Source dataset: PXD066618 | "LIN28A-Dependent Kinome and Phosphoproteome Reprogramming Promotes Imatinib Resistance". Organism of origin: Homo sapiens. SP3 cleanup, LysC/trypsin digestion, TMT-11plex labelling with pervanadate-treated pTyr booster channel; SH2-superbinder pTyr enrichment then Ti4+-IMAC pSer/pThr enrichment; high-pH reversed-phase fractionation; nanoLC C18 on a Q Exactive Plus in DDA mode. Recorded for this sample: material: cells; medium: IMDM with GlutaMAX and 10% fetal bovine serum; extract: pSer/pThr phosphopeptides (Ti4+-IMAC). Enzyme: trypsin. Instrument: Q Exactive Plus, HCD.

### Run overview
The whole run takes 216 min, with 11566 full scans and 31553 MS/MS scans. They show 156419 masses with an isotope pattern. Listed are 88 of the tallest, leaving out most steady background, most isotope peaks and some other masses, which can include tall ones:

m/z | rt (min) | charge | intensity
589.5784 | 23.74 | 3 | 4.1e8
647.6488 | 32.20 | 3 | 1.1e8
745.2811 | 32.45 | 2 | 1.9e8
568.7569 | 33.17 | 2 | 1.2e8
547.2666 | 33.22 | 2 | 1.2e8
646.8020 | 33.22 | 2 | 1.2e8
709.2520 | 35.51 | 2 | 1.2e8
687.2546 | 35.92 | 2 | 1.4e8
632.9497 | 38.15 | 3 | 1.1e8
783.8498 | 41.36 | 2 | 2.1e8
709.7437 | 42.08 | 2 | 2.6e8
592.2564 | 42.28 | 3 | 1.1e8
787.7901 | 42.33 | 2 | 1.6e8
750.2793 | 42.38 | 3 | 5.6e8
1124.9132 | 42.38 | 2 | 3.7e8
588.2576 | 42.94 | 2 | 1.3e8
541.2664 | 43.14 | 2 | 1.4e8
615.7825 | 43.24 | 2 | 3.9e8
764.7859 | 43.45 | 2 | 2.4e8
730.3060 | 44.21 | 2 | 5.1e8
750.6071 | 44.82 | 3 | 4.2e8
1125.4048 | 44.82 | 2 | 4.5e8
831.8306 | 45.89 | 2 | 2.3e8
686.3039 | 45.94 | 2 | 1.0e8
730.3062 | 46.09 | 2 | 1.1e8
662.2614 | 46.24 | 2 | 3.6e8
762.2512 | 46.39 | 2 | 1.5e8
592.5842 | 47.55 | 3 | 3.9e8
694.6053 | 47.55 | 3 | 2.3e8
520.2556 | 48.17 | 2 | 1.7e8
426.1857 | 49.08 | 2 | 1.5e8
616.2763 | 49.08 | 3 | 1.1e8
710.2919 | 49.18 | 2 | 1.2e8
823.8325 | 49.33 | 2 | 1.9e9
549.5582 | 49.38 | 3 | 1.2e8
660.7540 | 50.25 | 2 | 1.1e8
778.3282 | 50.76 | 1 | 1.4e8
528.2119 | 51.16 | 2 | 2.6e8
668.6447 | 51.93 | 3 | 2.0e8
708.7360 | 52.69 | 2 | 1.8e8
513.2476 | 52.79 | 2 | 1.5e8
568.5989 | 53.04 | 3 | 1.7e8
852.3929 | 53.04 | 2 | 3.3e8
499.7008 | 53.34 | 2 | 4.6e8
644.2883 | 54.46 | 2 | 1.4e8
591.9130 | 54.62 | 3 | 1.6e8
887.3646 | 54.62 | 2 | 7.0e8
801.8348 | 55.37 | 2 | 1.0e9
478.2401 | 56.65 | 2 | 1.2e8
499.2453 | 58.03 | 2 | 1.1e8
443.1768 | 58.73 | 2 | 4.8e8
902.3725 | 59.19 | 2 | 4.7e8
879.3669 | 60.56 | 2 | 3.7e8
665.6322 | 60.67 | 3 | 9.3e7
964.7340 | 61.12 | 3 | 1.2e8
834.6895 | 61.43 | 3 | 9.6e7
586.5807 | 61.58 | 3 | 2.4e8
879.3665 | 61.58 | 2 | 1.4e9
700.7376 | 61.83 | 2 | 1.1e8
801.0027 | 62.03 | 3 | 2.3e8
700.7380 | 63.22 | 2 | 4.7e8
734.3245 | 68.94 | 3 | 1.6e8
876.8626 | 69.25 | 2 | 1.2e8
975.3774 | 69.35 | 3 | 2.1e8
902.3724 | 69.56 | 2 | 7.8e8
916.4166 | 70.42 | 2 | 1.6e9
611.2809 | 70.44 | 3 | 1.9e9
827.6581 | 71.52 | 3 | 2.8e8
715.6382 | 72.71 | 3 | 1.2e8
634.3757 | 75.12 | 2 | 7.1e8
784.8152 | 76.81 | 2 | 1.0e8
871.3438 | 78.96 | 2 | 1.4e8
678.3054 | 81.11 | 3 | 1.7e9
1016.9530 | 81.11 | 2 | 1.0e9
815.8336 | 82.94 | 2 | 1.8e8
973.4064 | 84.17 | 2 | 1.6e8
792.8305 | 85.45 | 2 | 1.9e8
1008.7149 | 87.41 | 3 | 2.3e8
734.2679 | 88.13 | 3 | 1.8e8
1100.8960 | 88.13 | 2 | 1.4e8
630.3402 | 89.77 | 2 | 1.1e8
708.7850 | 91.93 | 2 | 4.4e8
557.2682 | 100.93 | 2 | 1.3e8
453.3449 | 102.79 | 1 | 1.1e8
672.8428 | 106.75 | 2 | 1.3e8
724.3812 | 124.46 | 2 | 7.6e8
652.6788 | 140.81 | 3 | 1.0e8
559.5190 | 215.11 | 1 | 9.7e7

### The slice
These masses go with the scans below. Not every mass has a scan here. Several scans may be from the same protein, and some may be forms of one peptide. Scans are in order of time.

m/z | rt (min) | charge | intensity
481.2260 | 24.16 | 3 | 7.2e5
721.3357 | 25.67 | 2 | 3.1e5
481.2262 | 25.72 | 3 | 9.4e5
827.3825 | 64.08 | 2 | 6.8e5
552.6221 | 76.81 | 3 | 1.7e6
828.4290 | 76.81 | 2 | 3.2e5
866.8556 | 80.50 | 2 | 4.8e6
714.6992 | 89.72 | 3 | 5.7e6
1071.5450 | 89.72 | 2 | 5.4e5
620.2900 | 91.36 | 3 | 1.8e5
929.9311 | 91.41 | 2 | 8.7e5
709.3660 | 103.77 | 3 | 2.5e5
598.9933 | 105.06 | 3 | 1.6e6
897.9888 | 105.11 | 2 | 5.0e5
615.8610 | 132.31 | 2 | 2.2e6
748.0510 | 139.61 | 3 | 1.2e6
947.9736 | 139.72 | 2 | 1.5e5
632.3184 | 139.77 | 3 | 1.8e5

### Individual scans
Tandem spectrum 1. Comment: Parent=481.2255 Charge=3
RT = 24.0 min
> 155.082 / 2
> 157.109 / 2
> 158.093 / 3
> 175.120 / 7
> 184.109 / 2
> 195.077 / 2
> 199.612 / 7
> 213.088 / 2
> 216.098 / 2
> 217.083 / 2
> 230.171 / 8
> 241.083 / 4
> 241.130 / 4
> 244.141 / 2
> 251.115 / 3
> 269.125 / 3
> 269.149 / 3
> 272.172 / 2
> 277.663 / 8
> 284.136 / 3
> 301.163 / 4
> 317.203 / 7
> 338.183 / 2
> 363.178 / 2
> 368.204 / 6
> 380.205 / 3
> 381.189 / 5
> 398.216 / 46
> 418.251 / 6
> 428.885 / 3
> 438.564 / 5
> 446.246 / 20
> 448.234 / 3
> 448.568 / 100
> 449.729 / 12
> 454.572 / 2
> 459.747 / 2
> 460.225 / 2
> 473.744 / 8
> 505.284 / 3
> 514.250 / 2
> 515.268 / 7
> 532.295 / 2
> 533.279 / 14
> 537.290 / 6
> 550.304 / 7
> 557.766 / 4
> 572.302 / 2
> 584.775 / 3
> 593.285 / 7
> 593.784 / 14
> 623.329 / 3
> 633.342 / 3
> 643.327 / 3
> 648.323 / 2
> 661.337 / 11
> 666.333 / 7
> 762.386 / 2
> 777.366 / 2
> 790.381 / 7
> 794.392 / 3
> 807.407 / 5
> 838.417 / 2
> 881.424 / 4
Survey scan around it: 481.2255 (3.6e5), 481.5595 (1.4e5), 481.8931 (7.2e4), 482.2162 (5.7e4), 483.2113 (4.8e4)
Proposed peptide: (tmt)-SESQERPGS(ph)R
Reliability: 99%
Could also be: none close
Peak annotations: {"y1+": 175.120, "b1+": 317.203, "b2+": 446.246, "b3+": 533.279, "b4+": 661.337, "b5+": 790.381, "b6++": 473.744, "y1-H2O+": 157.109, "y1-NH3+": 158.093, "y2-H3PO4+": 244.141, "y3-H3PO4+": 301.163, "y4-H3PO4+": 398.216, "y4-H3PO4++": 199.612, "y5-H3PO4++": 277.663, "y8-H3PO4++": 449.729, "y9-H3PO4++": 514.250, "b3-H2O+": 515.268, "b4-H2O+": 643.327, "a2+": 418.251, "a3+": 505.284, "a4+": 633.342, "a5+": 762.386, "parent-H3PO4+++": 448.568, "internal-PG": 155.082, "internal-SQ": 216.098, "internal-ES": 217.083, "intact tag": 230.171}

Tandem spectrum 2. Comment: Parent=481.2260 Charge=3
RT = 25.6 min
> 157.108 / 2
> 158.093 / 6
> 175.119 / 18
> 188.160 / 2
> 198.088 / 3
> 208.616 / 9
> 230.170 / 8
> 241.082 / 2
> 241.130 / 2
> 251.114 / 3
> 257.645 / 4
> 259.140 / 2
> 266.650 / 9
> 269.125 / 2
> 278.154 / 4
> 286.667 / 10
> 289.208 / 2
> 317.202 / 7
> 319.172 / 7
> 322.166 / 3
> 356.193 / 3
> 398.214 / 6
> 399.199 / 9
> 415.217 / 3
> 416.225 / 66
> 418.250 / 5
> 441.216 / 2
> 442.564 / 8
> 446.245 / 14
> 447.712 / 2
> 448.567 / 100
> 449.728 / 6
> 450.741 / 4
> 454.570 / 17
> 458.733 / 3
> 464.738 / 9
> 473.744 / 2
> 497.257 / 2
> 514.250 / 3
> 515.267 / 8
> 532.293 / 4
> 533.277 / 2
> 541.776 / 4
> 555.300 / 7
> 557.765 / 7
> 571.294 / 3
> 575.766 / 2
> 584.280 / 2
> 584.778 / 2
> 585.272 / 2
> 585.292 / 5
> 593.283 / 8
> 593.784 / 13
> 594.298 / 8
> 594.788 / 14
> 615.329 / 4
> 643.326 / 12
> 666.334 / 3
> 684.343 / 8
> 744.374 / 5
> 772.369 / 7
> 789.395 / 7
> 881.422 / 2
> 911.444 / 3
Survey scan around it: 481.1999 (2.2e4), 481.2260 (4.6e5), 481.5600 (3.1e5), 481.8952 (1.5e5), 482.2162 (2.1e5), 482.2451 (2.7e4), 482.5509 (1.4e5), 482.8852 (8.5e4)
The same precursor as scan 1, but 2 min later. A modification may sit on another residue here, which would move the fragments between the two sites. The peaks in common include scan 1's b1+, b2+ and y1+.
Proposed peptide: (tmt)-SES(ph)QERPGSR
Reliability: 99%
Could also be: none close
Peak annotations: {"y1+": 175.119, "y3+": 319.172, "y4+": 416.225, "y4++": 208.616, "y5++": 286.667, "y7++": 415.217, "b1+": 317.202, "b2+": 446.245, "y1-H2O+": 157.108, "y1-NH3+": 158.093, "y4-H2O+": 398.214, "y4-NH3+": 399.199, "y5-NH3+": 555.300, "y5-NH3++": 278.154, "y6-NH3+": 684.343, "y8-H3PO4++": 449.728, "y9-H3PO4++": 514.250, "b3-H3PO4+": 515.267, "b4-H3PO4+": 643.326, "b5-H3PO4+": 772.369, "b6-H3PO4++": 464.738, "b8-H3PO4++": 541.776, "b9-H3PO4++": 585.292, "a1+": 289.208, "a2+": 418.250, "parent-H3PO4+++": 448.567, "intact tag": 230.170}

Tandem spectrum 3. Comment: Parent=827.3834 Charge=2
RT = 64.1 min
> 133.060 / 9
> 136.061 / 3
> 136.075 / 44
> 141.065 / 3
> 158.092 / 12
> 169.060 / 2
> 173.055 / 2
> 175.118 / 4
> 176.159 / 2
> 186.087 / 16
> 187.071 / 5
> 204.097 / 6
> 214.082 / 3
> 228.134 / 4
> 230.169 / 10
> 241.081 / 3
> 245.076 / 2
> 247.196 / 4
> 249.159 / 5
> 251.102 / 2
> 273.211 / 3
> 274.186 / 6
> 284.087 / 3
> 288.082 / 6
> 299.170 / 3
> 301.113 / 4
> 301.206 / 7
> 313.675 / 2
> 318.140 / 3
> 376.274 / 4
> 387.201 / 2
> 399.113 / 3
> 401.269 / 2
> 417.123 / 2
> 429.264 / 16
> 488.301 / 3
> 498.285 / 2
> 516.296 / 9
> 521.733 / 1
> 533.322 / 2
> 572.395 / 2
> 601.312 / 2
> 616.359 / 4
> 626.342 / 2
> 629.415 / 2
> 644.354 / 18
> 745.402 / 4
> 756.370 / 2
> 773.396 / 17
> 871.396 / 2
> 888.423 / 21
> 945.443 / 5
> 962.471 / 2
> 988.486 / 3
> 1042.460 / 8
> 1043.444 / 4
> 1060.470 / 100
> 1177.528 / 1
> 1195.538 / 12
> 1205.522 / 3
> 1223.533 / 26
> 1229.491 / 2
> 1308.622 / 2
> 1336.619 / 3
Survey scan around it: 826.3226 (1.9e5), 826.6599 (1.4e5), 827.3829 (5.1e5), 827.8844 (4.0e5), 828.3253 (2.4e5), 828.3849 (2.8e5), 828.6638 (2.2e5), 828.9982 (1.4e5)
Proposed peptide: (tmt)-AQSQEDGDYINAN
Reliability: 99%
Could also be: none close
Peak annotations: {"y1+": 133.060, "y2+": 204.097, "y3+": 318.140, "b1+": 301.206, "b2+": 429.264, "b3+": 516.296, "b4+": 644.354, "b5+": 773.396, "b6+": 888.423, "b7+": 945.443, "b8+": 1060.470, "b9+": 1223.533, "b10+": 1336.619, "y2-H2O+": 186.087, "y2-NH3+": 187.071, "y3-NH3+": 301.113, "b3-H2O+": 498.285, "b4-H2O+": 626.342, "b5-NH3+": 756.370, "b6-NH3+": 871.396, "b8-H2O+": 1042.460, "b8-NH3+": 1043.444, "b9-H2O+": 1205.522, "a1+": 273.211, "a2+": 401.269, "a3+": 488.301, "a4+": 616.359, "a5+": 745.402, "a9+": 1195.538, "a10+": 1308.622, "internal-DG": 173.055, "internal-IN": 228.134, "internal-ED": 245.076, "internal-DGD": 288.082, "internal-INA": 299.170, "internal-EDGD": 417.123, "Y immonium": 136.075, "intact tag": 230.169}

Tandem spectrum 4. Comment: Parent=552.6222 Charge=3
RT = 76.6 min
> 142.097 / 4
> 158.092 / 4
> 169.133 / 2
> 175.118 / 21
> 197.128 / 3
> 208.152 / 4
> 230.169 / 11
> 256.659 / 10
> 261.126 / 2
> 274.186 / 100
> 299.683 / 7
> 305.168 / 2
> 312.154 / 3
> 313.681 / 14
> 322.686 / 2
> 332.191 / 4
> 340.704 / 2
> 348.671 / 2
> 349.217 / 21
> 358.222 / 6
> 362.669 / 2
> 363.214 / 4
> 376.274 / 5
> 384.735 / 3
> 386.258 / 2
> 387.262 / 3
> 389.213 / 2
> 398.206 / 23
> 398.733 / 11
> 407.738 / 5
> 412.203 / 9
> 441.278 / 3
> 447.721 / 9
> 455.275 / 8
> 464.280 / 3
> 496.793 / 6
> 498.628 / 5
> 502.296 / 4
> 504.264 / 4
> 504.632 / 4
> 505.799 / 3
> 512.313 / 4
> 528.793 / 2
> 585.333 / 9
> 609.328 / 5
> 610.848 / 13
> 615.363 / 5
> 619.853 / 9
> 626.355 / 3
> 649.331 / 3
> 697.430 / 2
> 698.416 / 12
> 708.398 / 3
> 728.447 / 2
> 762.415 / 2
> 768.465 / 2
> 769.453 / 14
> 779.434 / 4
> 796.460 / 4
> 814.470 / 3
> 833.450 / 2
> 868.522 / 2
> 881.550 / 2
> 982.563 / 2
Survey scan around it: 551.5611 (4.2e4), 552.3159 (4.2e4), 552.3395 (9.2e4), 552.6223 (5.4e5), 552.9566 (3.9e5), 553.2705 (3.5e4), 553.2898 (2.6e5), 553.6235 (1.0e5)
Proposed peptide: (tmt)-RGS(ph)NVALM(ox)LDVR
Reliability: 99%
Could also be: none close
Peak annotations: {"y1+": 175.118, "y2+": 274.186, "y3+": 389.213, "y4+": 502.296, "y5+": 649.331, "y6+": 762.415, "y7+": 833.450, "b4++": 362.669, "b5++": 412.203, "b6++": 447.721, "b7++": 504.264, "y1-NH3+": 158.092, "y6-CH4SO+": 698.416, "y7-CH4SO+": 769.453, "y8-CH4SO+": 868.522, "y9-CH4SO+": 982.563, "b3-H3PO4+": 512.313, "b3-H3PO4++": 256.659, "b4-H3PO4+": 626.355, "b4-H3PO4++": 313.681, "b5-H3PO4++": 363.214, "b6-H3PO4+": 796.460, "b6-H3PO4++": 398.733, "b7-H3PO4++": 455.275, "b8-H3PO4++": 528.793, "b9-H3PO4++": 585.333, "internal-LM(ox)": 261.126, "intact tag": 230.169}

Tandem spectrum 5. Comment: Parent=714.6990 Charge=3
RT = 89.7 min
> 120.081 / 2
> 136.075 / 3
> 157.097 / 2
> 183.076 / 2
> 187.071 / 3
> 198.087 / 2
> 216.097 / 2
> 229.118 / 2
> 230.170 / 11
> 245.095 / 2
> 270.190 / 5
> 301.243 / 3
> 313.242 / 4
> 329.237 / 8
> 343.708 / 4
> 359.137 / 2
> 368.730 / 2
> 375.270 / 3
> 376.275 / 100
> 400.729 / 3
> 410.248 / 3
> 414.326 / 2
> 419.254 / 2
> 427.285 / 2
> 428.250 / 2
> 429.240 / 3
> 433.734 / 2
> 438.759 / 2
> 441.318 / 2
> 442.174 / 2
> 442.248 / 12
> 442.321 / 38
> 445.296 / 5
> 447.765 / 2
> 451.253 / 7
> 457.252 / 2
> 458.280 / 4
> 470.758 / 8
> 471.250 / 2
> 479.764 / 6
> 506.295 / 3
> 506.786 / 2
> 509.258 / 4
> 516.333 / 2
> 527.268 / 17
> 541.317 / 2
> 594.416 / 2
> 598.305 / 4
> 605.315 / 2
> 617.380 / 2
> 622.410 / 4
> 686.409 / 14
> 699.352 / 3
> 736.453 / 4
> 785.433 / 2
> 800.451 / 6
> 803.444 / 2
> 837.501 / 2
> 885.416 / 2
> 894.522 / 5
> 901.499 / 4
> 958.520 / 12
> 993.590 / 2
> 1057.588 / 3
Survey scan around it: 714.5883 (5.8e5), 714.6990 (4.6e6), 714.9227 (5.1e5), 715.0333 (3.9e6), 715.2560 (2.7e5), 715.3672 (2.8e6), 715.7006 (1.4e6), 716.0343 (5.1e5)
Proposed peptide: (tmt)-VLPM(ox)NTGVEAGETAC(triox)K(tmt)
Reliability: 90%
Could also be: none close
Peak annotations: {"y1+": 376.275, "y2+": 527.268, "y3+": 598.305, "y4+": 699.352, "y6+": 885.416, "b1+": 329.237, "b2+": 442.321, "b4+": 686.409, "b5+": 800.451, "b6+": 901.499, "b7+": 958.520, "b8+": 1057.588, "y2-H2O+": 509.258, "b4-CH4SO+": 622.410, "b5-CH4SO+": 736.453, "b6-CH4SO+": 837.501, "b7-CH4SO+": 894.522, "b8-CH4SO+": 993.590, "a1+": 301.243, "a2+": 414.326, "internal-GV": 157.097, "internal-GE": 187.071, "internal-NT-H2O": 198.087, "internal-NT": 216.097, "internal-VE": 229.118, "internal-PM(ox)": 245.095, "internal-PM(ox)N": 359.137, "intact tag": 230.170}

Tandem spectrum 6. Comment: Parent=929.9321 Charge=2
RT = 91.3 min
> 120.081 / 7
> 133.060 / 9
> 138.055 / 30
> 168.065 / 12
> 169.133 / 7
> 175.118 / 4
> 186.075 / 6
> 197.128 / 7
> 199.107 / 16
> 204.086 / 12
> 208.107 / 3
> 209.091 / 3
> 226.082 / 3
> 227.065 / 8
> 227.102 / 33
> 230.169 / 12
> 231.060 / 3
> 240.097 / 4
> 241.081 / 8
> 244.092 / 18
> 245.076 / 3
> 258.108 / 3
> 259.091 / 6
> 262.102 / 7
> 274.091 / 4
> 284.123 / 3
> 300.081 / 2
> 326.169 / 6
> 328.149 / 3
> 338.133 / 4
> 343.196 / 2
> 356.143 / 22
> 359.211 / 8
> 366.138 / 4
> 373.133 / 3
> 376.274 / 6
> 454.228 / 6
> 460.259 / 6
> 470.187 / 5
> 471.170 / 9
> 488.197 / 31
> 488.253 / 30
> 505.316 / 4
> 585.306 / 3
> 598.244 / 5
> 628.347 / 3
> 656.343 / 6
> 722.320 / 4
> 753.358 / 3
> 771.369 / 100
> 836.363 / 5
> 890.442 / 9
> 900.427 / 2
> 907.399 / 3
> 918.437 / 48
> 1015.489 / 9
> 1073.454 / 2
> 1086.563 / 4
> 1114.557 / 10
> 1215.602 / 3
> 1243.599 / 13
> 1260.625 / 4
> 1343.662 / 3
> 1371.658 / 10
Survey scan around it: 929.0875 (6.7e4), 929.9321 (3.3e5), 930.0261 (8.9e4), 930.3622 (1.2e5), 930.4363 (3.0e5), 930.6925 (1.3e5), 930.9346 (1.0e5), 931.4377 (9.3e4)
Proposed peptide: (tmt)-EEPADFPVEQPEEN
Reliability: 99%
Could also be: none close
Peak annotations: {"y1+": 133.060, "y2+": 262.102, "y4+": 488.197, "b1+": 359.211, "b2+": 488.253, "b3+": 585.306, "b4+": 656.343, "b5+": 771.369, "b6+": 918.437, "b7+": 1015.489, "b8+": 1114.557, "b9+": 1243.599, "b10+": 1371.658, "y2-H2O+": 244.092, "y2-NH3+": 245.076, "y3-H2O+": 373.133, "y4-H2O+": 470.187, "y4-NH3+": 471.170, "y5-H2O+": 598.244, "b5-H2O+": 753.358, "b6-H2O+": 900.427, "a2+": 460.259, "a4+": 628.347, "a6+": 890.442, "a8+": 1086.563, "a9+": 1215.602, "a10+": 1343.662, "internal-PV-CO": 169.133, "internal-PV": 197.128, "internal-EP-CO": 199.107, "internal-EP-H2O": 209.091, "internal-EP": 227.102, "internal-EQ-H2O": 240.097, "internal-EE-H2O": 241.081, "internal-EQ": 258.108, "internal-EE": 259.091, "internal-PAD": 284.123, "internal-PVE": 326.169, "internal-PEE-H2O": 338.133, "internal-PEE": 356.143, "internal-PVEQ": 454.228, "F immonium": 120.081, "intact tag": 230.169}

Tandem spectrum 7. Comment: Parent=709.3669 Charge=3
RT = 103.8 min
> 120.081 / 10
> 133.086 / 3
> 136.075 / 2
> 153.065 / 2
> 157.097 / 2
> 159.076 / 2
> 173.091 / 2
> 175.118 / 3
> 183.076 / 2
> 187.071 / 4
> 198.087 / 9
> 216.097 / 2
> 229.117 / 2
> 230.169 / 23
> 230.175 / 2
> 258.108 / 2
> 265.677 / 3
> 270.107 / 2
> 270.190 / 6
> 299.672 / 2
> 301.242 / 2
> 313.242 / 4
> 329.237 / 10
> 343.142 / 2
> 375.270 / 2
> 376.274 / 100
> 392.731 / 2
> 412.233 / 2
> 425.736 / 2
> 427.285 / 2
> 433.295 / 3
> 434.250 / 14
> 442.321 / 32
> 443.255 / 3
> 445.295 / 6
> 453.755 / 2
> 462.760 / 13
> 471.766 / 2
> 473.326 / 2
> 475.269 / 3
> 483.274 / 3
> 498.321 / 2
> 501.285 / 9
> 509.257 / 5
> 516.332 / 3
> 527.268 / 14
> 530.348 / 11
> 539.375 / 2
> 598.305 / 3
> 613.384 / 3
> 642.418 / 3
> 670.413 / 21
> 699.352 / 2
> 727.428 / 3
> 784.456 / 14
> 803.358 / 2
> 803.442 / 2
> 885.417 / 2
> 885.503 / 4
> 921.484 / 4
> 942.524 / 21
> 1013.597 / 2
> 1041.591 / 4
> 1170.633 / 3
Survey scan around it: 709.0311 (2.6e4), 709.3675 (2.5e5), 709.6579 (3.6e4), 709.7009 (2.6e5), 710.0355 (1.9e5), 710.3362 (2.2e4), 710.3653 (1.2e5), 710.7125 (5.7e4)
Compared with scan 5, this peptide measures about 16.00 Da lighter. The peaks in common include that scan's b1+, b2+, y1+, y2+, y3+, y4+ and y6+. Shifted by that mass: that scan's b4+ to 670.413, b5+ to 784.456, b6+ to 885.503, b7+ to 942.524, b8+ to 1041.591.
Proposed peptide: (tmt)-VLPMNTGVEAGETAC(triox)K(tmt)
Reliability: 90%
Could also be: none close
Peak annotations: {"y1+": 376.274, "y2+": 527.268, "y3+": 598.305, "y4+": 699.352, "y6+": 885.417, "b1+": 329.237, "b2+": 442.321, "b3+": 539.375, "b4+": 670.413, "b5+": 784.456, "b6+": 885.503, "b7+": 942.524, "b8+": 1041.591, "b9+": 1170.633, "y2-H2O+": 509.257, "a1+": 301.242, "a4+": 642.418, "a8+": 1013.597, "internal-GV": 157.097, "internal-TG": 159.076, "internal-TA": 173.091, "internal-GE": 187.071, "internal-NT-H2O": 198.087, "internal-NT": 216.097, "internal-VE": 229.117, "internal-EAG": 258.108, "internal-PMN": 343.142, "intact tag": 230.169}

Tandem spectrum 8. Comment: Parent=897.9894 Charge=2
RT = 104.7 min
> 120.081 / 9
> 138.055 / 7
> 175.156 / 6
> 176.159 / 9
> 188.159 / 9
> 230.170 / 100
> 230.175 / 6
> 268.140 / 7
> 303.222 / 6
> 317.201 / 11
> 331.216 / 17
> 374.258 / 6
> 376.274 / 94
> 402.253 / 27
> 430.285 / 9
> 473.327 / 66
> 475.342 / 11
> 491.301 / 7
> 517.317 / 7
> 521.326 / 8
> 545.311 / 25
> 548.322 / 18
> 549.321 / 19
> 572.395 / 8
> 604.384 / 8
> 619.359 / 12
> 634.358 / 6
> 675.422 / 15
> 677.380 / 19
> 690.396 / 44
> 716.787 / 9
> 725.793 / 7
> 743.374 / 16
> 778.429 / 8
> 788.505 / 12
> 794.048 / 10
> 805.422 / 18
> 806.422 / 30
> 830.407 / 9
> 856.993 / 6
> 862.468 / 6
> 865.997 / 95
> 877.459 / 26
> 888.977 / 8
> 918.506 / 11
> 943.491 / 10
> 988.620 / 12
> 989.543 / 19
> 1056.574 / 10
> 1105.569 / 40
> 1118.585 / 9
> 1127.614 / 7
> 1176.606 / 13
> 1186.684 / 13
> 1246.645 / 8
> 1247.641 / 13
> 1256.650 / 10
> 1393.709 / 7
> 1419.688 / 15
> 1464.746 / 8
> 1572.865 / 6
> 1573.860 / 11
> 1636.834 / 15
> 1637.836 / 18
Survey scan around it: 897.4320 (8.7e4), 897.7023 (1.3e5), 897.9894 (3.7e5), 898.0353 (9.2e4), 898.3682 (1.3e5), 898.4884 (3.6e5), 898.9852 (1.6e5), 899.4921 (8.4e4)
Proposed peptide: (tmt)-TAFQEALDAAGDK(tmt)
Reliability: 99%
Could also be: none close
Peak annotations: {"y1+": 376.274, "y2+": 491.301, "y3+": 548.322, "y4+": 619.359, "y5+": 690.396, "y6+": 805.422, "y7+": 918.506, "y8+": 989.543, "y9+": 1118.585, "y10+": 1246.645, "y11+": 1393.709, "y12+": 1464.746, "b1+": 331.216, "b2+": 402.253, "b3+": 549.321, "b4+": 677.380, "b5+": 806.422, "b6+": 877.459, "b8+": 1105.569, "b9+": 1176.606, "b10+": 1247.641, "b12+": 1419.688, "a1+": 303.222, "a2+": 374.258, "a3+": 521.326, "a5+": 778.429, "parent-H2O++": 888.977, "F immonium": 120.081, "intact tag": 230.170}

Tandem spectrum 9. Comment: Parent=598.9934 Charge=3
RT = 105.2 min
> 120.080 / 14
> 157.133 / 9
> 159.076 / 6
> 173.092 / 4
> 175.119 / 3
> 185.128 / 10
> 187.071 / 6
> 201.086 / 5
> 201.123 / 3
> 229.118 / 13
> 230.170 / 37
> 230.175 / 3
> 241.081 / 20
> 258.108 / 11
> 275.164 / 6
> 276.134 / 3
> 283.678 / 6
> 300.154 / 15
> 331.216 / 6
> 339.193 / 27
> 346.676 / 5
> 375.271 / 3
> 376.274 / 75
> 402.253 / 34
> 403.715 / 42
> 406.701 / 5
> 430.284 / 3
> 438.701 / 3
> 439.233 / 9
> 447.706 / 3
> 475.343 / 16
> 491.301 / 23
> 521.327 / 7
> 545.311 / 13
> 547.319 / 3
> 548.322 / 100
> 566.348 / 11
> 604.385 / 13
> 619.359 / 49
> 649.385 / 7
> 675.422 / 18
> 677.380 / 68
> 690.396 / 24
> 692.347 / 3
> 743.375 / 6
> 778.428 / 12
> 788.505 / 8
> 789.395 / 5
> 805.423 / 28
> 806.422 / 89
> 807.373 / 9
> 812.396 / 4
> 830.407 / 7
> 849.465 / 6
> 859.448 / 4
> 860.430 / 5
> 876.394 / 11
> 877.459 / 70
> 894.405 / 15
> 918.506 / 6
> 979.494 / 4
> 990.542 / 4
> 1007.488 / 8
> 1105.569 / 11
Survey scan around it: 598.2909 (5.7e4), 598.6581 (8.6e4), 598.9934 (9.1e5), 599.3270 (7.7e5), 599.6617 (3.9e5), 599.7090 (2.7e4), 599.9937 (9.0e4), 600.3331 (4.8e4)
The same neutral mass as scan 8, at another charge and at about the same time. Shared peaks include scan 8's b8+, y1+, y2+, y3+, y4+, y5+, y6+ and y7+.
Proposed peptide: (tmt)-TAFQEALDAAGDK(tmt)
Reliability: 99%
Could also be: none close
Peak annotations: {"y1+": 376.274, "y2+": 491.301, "y3+": 548.322, "y4+": 619.359, "y5+": 690.396, "y6+": 805.423, "y7+": 918.506, "b1+": 331.216, "b2+": 402.253, "b4+": 677.380, "b5+": 806.422, "b6+": 877.459, "b7+": 990.542, "b8+": 1105.569, "b5-NH3+": 789.395, "b6-H2O+": 859.448, "b6-NH3+": 860.430, "a3+": 521.327, "a4+": 649.385, "a5+": 778.428, "a6+": 849.465, "internal-AL-CO": 157.133, "internal-DA-CO": 159.076, "internal-EA-CO": 173.092, "internal-AL": 185.128, "internal-DA": 187.071, "internal-EA": 201.086, "internal-LD-CO": 201.123, "internal-LD": 229.118, "internal-QE": 258.108, "internal-FQ": 276.134, "internal-ALD": 300.154, "F immonium": 120.080, "intact tag": 230.170}

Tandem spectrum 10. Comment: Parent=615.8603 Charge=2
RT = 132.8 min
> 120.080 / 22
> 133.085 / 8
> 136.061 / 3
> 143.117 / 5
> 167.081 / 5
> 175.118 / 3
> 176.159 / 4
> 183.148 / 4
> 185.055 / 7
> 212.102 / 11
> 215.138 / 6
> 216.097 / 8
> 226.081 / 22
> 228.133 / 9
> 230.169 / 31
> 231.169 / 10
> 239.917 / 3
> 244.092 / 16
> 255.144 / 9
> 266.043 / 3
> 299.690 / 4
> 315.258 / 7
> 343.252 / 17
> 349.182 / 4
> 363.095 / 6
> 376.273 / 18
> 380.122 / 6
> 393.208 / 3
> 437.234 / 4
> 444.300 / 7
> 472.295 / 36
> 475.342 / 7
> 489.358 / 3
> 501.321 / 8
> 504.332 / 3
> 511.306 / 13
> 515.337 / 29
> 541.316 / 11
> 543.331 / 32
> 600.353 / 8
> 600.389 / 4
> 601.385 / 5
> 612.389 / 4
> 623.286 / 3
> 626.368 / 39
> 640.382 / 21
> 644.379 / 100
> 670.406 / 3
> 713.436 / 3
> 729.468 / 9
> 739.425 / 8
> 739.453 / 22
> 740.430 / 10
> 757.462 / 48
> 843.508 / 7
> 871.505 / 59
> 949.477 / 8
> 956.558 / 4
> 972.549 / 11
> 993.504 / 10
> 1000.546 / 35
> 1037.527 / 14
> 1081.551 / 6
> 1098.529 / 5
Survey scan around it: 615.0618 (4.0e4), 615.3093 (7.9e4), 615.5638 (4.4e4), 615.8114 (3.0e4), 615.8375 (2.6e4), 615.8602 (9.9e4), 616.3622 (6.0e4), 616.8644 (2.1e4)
Proposed peptide: (tmt)-LEATINELV
Reliability: 90%
Could also be: none close
Peak annotations: {"y2+": 231.169, "b1+": 343.252, "b2+": 472.295, "b3+": 543.331, "b4+": 644.379, "b5+": 757.462, "b6+": 871.505, "b7+": 1000.546, "b4-H2O+": 626.368, "b5-H2O+": 739.453, "a1+": 315.258, "a2+": 444.300, "a3+": 515.337, "a5+": 729.468, "a6+": 843.508, "a7+": 972.549, "internal-TI": 215.138, "internal-NE-CO": 216.097, "internal-NE-H2O": 226.081, "internal-IN": 228.133, "internal-NE": 244.092, "intact tag": 230.169}

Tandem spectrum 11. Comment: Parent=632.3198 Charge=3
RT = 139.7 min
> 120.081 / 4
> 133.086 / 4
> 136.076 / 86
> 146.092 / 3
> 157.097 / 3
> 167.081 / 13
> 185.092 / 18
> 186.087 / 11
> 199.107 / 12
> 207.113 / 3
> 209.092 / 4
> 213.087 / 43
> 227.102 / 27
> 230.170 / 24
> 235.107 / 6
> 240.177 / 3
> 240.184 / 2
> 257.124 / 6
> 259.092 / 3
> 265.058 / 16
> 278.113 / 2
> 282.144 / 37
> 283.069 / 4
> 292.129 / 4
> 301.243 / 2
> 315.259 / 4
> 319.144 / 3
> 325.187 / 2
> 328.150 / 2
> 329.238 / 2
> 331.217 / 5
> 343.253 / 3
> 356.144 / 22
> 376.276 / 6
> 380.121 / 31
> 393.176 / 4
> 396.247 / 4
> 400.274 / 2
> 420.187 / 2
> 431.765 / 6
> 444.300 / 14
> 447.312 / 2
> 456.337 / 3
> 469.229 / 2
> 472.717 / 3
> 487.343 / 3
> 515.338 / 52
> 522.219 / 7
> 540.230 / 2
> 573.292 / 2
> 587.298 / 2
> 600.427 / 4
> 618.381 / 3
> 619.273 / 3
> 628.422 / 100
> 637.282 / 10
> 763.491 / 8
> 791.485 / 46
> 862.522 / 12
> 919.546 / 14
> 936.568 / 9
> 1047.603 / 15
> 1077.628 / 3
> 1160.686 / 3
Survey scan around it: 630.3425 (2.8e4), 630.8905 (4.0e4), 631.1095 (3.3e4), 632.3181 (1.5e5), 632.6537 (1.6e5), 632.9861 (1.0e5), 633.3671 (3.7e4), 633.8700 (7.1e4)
Proposed peptide: (tmt)-TLALYAGQLPEEPS(ph)P
Reliability: 99%
Could also be: none close
Peak annotations: {"y2+": 283.069, "y3+": 380.121, "b1+": 331.217, "b2+": 444.300, "b3+": 515.338, "b4+": 628.422, "b5+": 791.485, "b6+": 862.522, "b7+": 919.546, "b8+": 1047.603, "b9+": 1160.686, "y2-H3PO4+": 185.092, "y2-H2O+": 265.058, "y3-H3PO4+": 282.144, "y5-H3PO4+": 540.230, "y6-H3PO4+": 637.282, "a3+": 487.343, "a4+": 600.427, "a5+": 763.491, "internal-GQ": 186.087, "internal-PE-CO": 199.107, "internal-YA-CO": 207.113, "internal-PE-H2O": 209.092, "internal-PE": 227.102, "internal-YA": 235.107, "internal-AGQ": 257.124, "internal-EE": 259.092, "internal-YAG": 292.129, "internal-PEE": 356.144, "internal-YAGQ": 420.187, "internal-LPEE": 469.229, "Y immonium": 136.076, "intact tag": 230.170}

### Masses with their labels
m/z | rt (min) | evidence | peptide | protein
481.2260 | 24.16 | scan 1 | (tmt)-SESQERPGS(ph)R | LARP1B
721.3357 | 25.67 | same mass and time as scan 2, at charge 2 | (tmt)-SES(ph)QERPGSR | LARP1B
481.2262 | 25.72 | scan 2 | (tmt)-SES(ph)QERPGSR | LARP1B
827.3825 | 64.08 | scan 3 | (tmt)-AQSQEDGDYINAN | PTPN7
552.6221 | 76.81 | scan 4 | (tmt)-RGS(ph)NVALM(ox)LDVR | PTPN7
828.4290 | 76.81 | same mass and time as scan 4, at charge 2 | (tmt)-RGS(ph)NVALM(ox)LDVR | PTPN7
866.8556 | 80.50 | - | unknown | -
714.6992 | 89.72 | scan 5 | (tmt)-VLPM(ox)NTGVEAGETAC(triox)K(tmt) | OAT
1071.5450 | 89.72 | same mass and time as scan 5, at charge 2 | (tmt)-VLPM(ox)NTGVEAGETAC(triox)K(tmt) | OAT
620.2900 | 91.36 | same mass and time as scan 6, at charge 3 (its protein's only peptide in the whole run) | (tmt)-EEPADFPVEQPEEN | ZNF326 (rests on one peptide)
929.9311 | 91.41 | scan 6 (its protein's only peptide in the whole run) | (tmt)-EEPADFPVEQPEEN | ZNF326 (rests on one peptide)
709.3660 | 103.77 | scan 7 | (tmt)-VLPMNTGVEAGETAC(triox)K(tmt) | OAT
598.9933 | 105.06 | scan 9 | (tmt)-TAFQEALDAAGDK(tmt) | TXN
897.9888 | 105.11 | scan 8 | (tmt)-TAFQEALDAAGDK(tmt) | TXN
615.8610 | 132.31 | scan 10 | (tmt)-LEATINELV | TXN
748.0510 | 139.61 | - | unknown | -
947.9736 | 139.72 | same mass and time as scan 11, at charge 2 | (tmt)-TLALYAGQLPEEPS(ph)P | PTPN7
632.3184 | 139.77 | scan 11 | (tmt)-TLALYAGQLPEEPS(ph)P | PTPN7

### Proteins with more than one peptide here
- Scans 3, 4 and 11: 3 peptides of Tyrosine-protein phosphatase non-receptor type 7 (PTPN7, P35236). These scans cover residues 42-53, 141-153 and 346-360 of its 360 residues.
- Scans 8, 9 and 10: 2 peptides of Thioredoxin (TXN, P10599). These scans cover residues 9-21 and 97-105 of its 105 residues.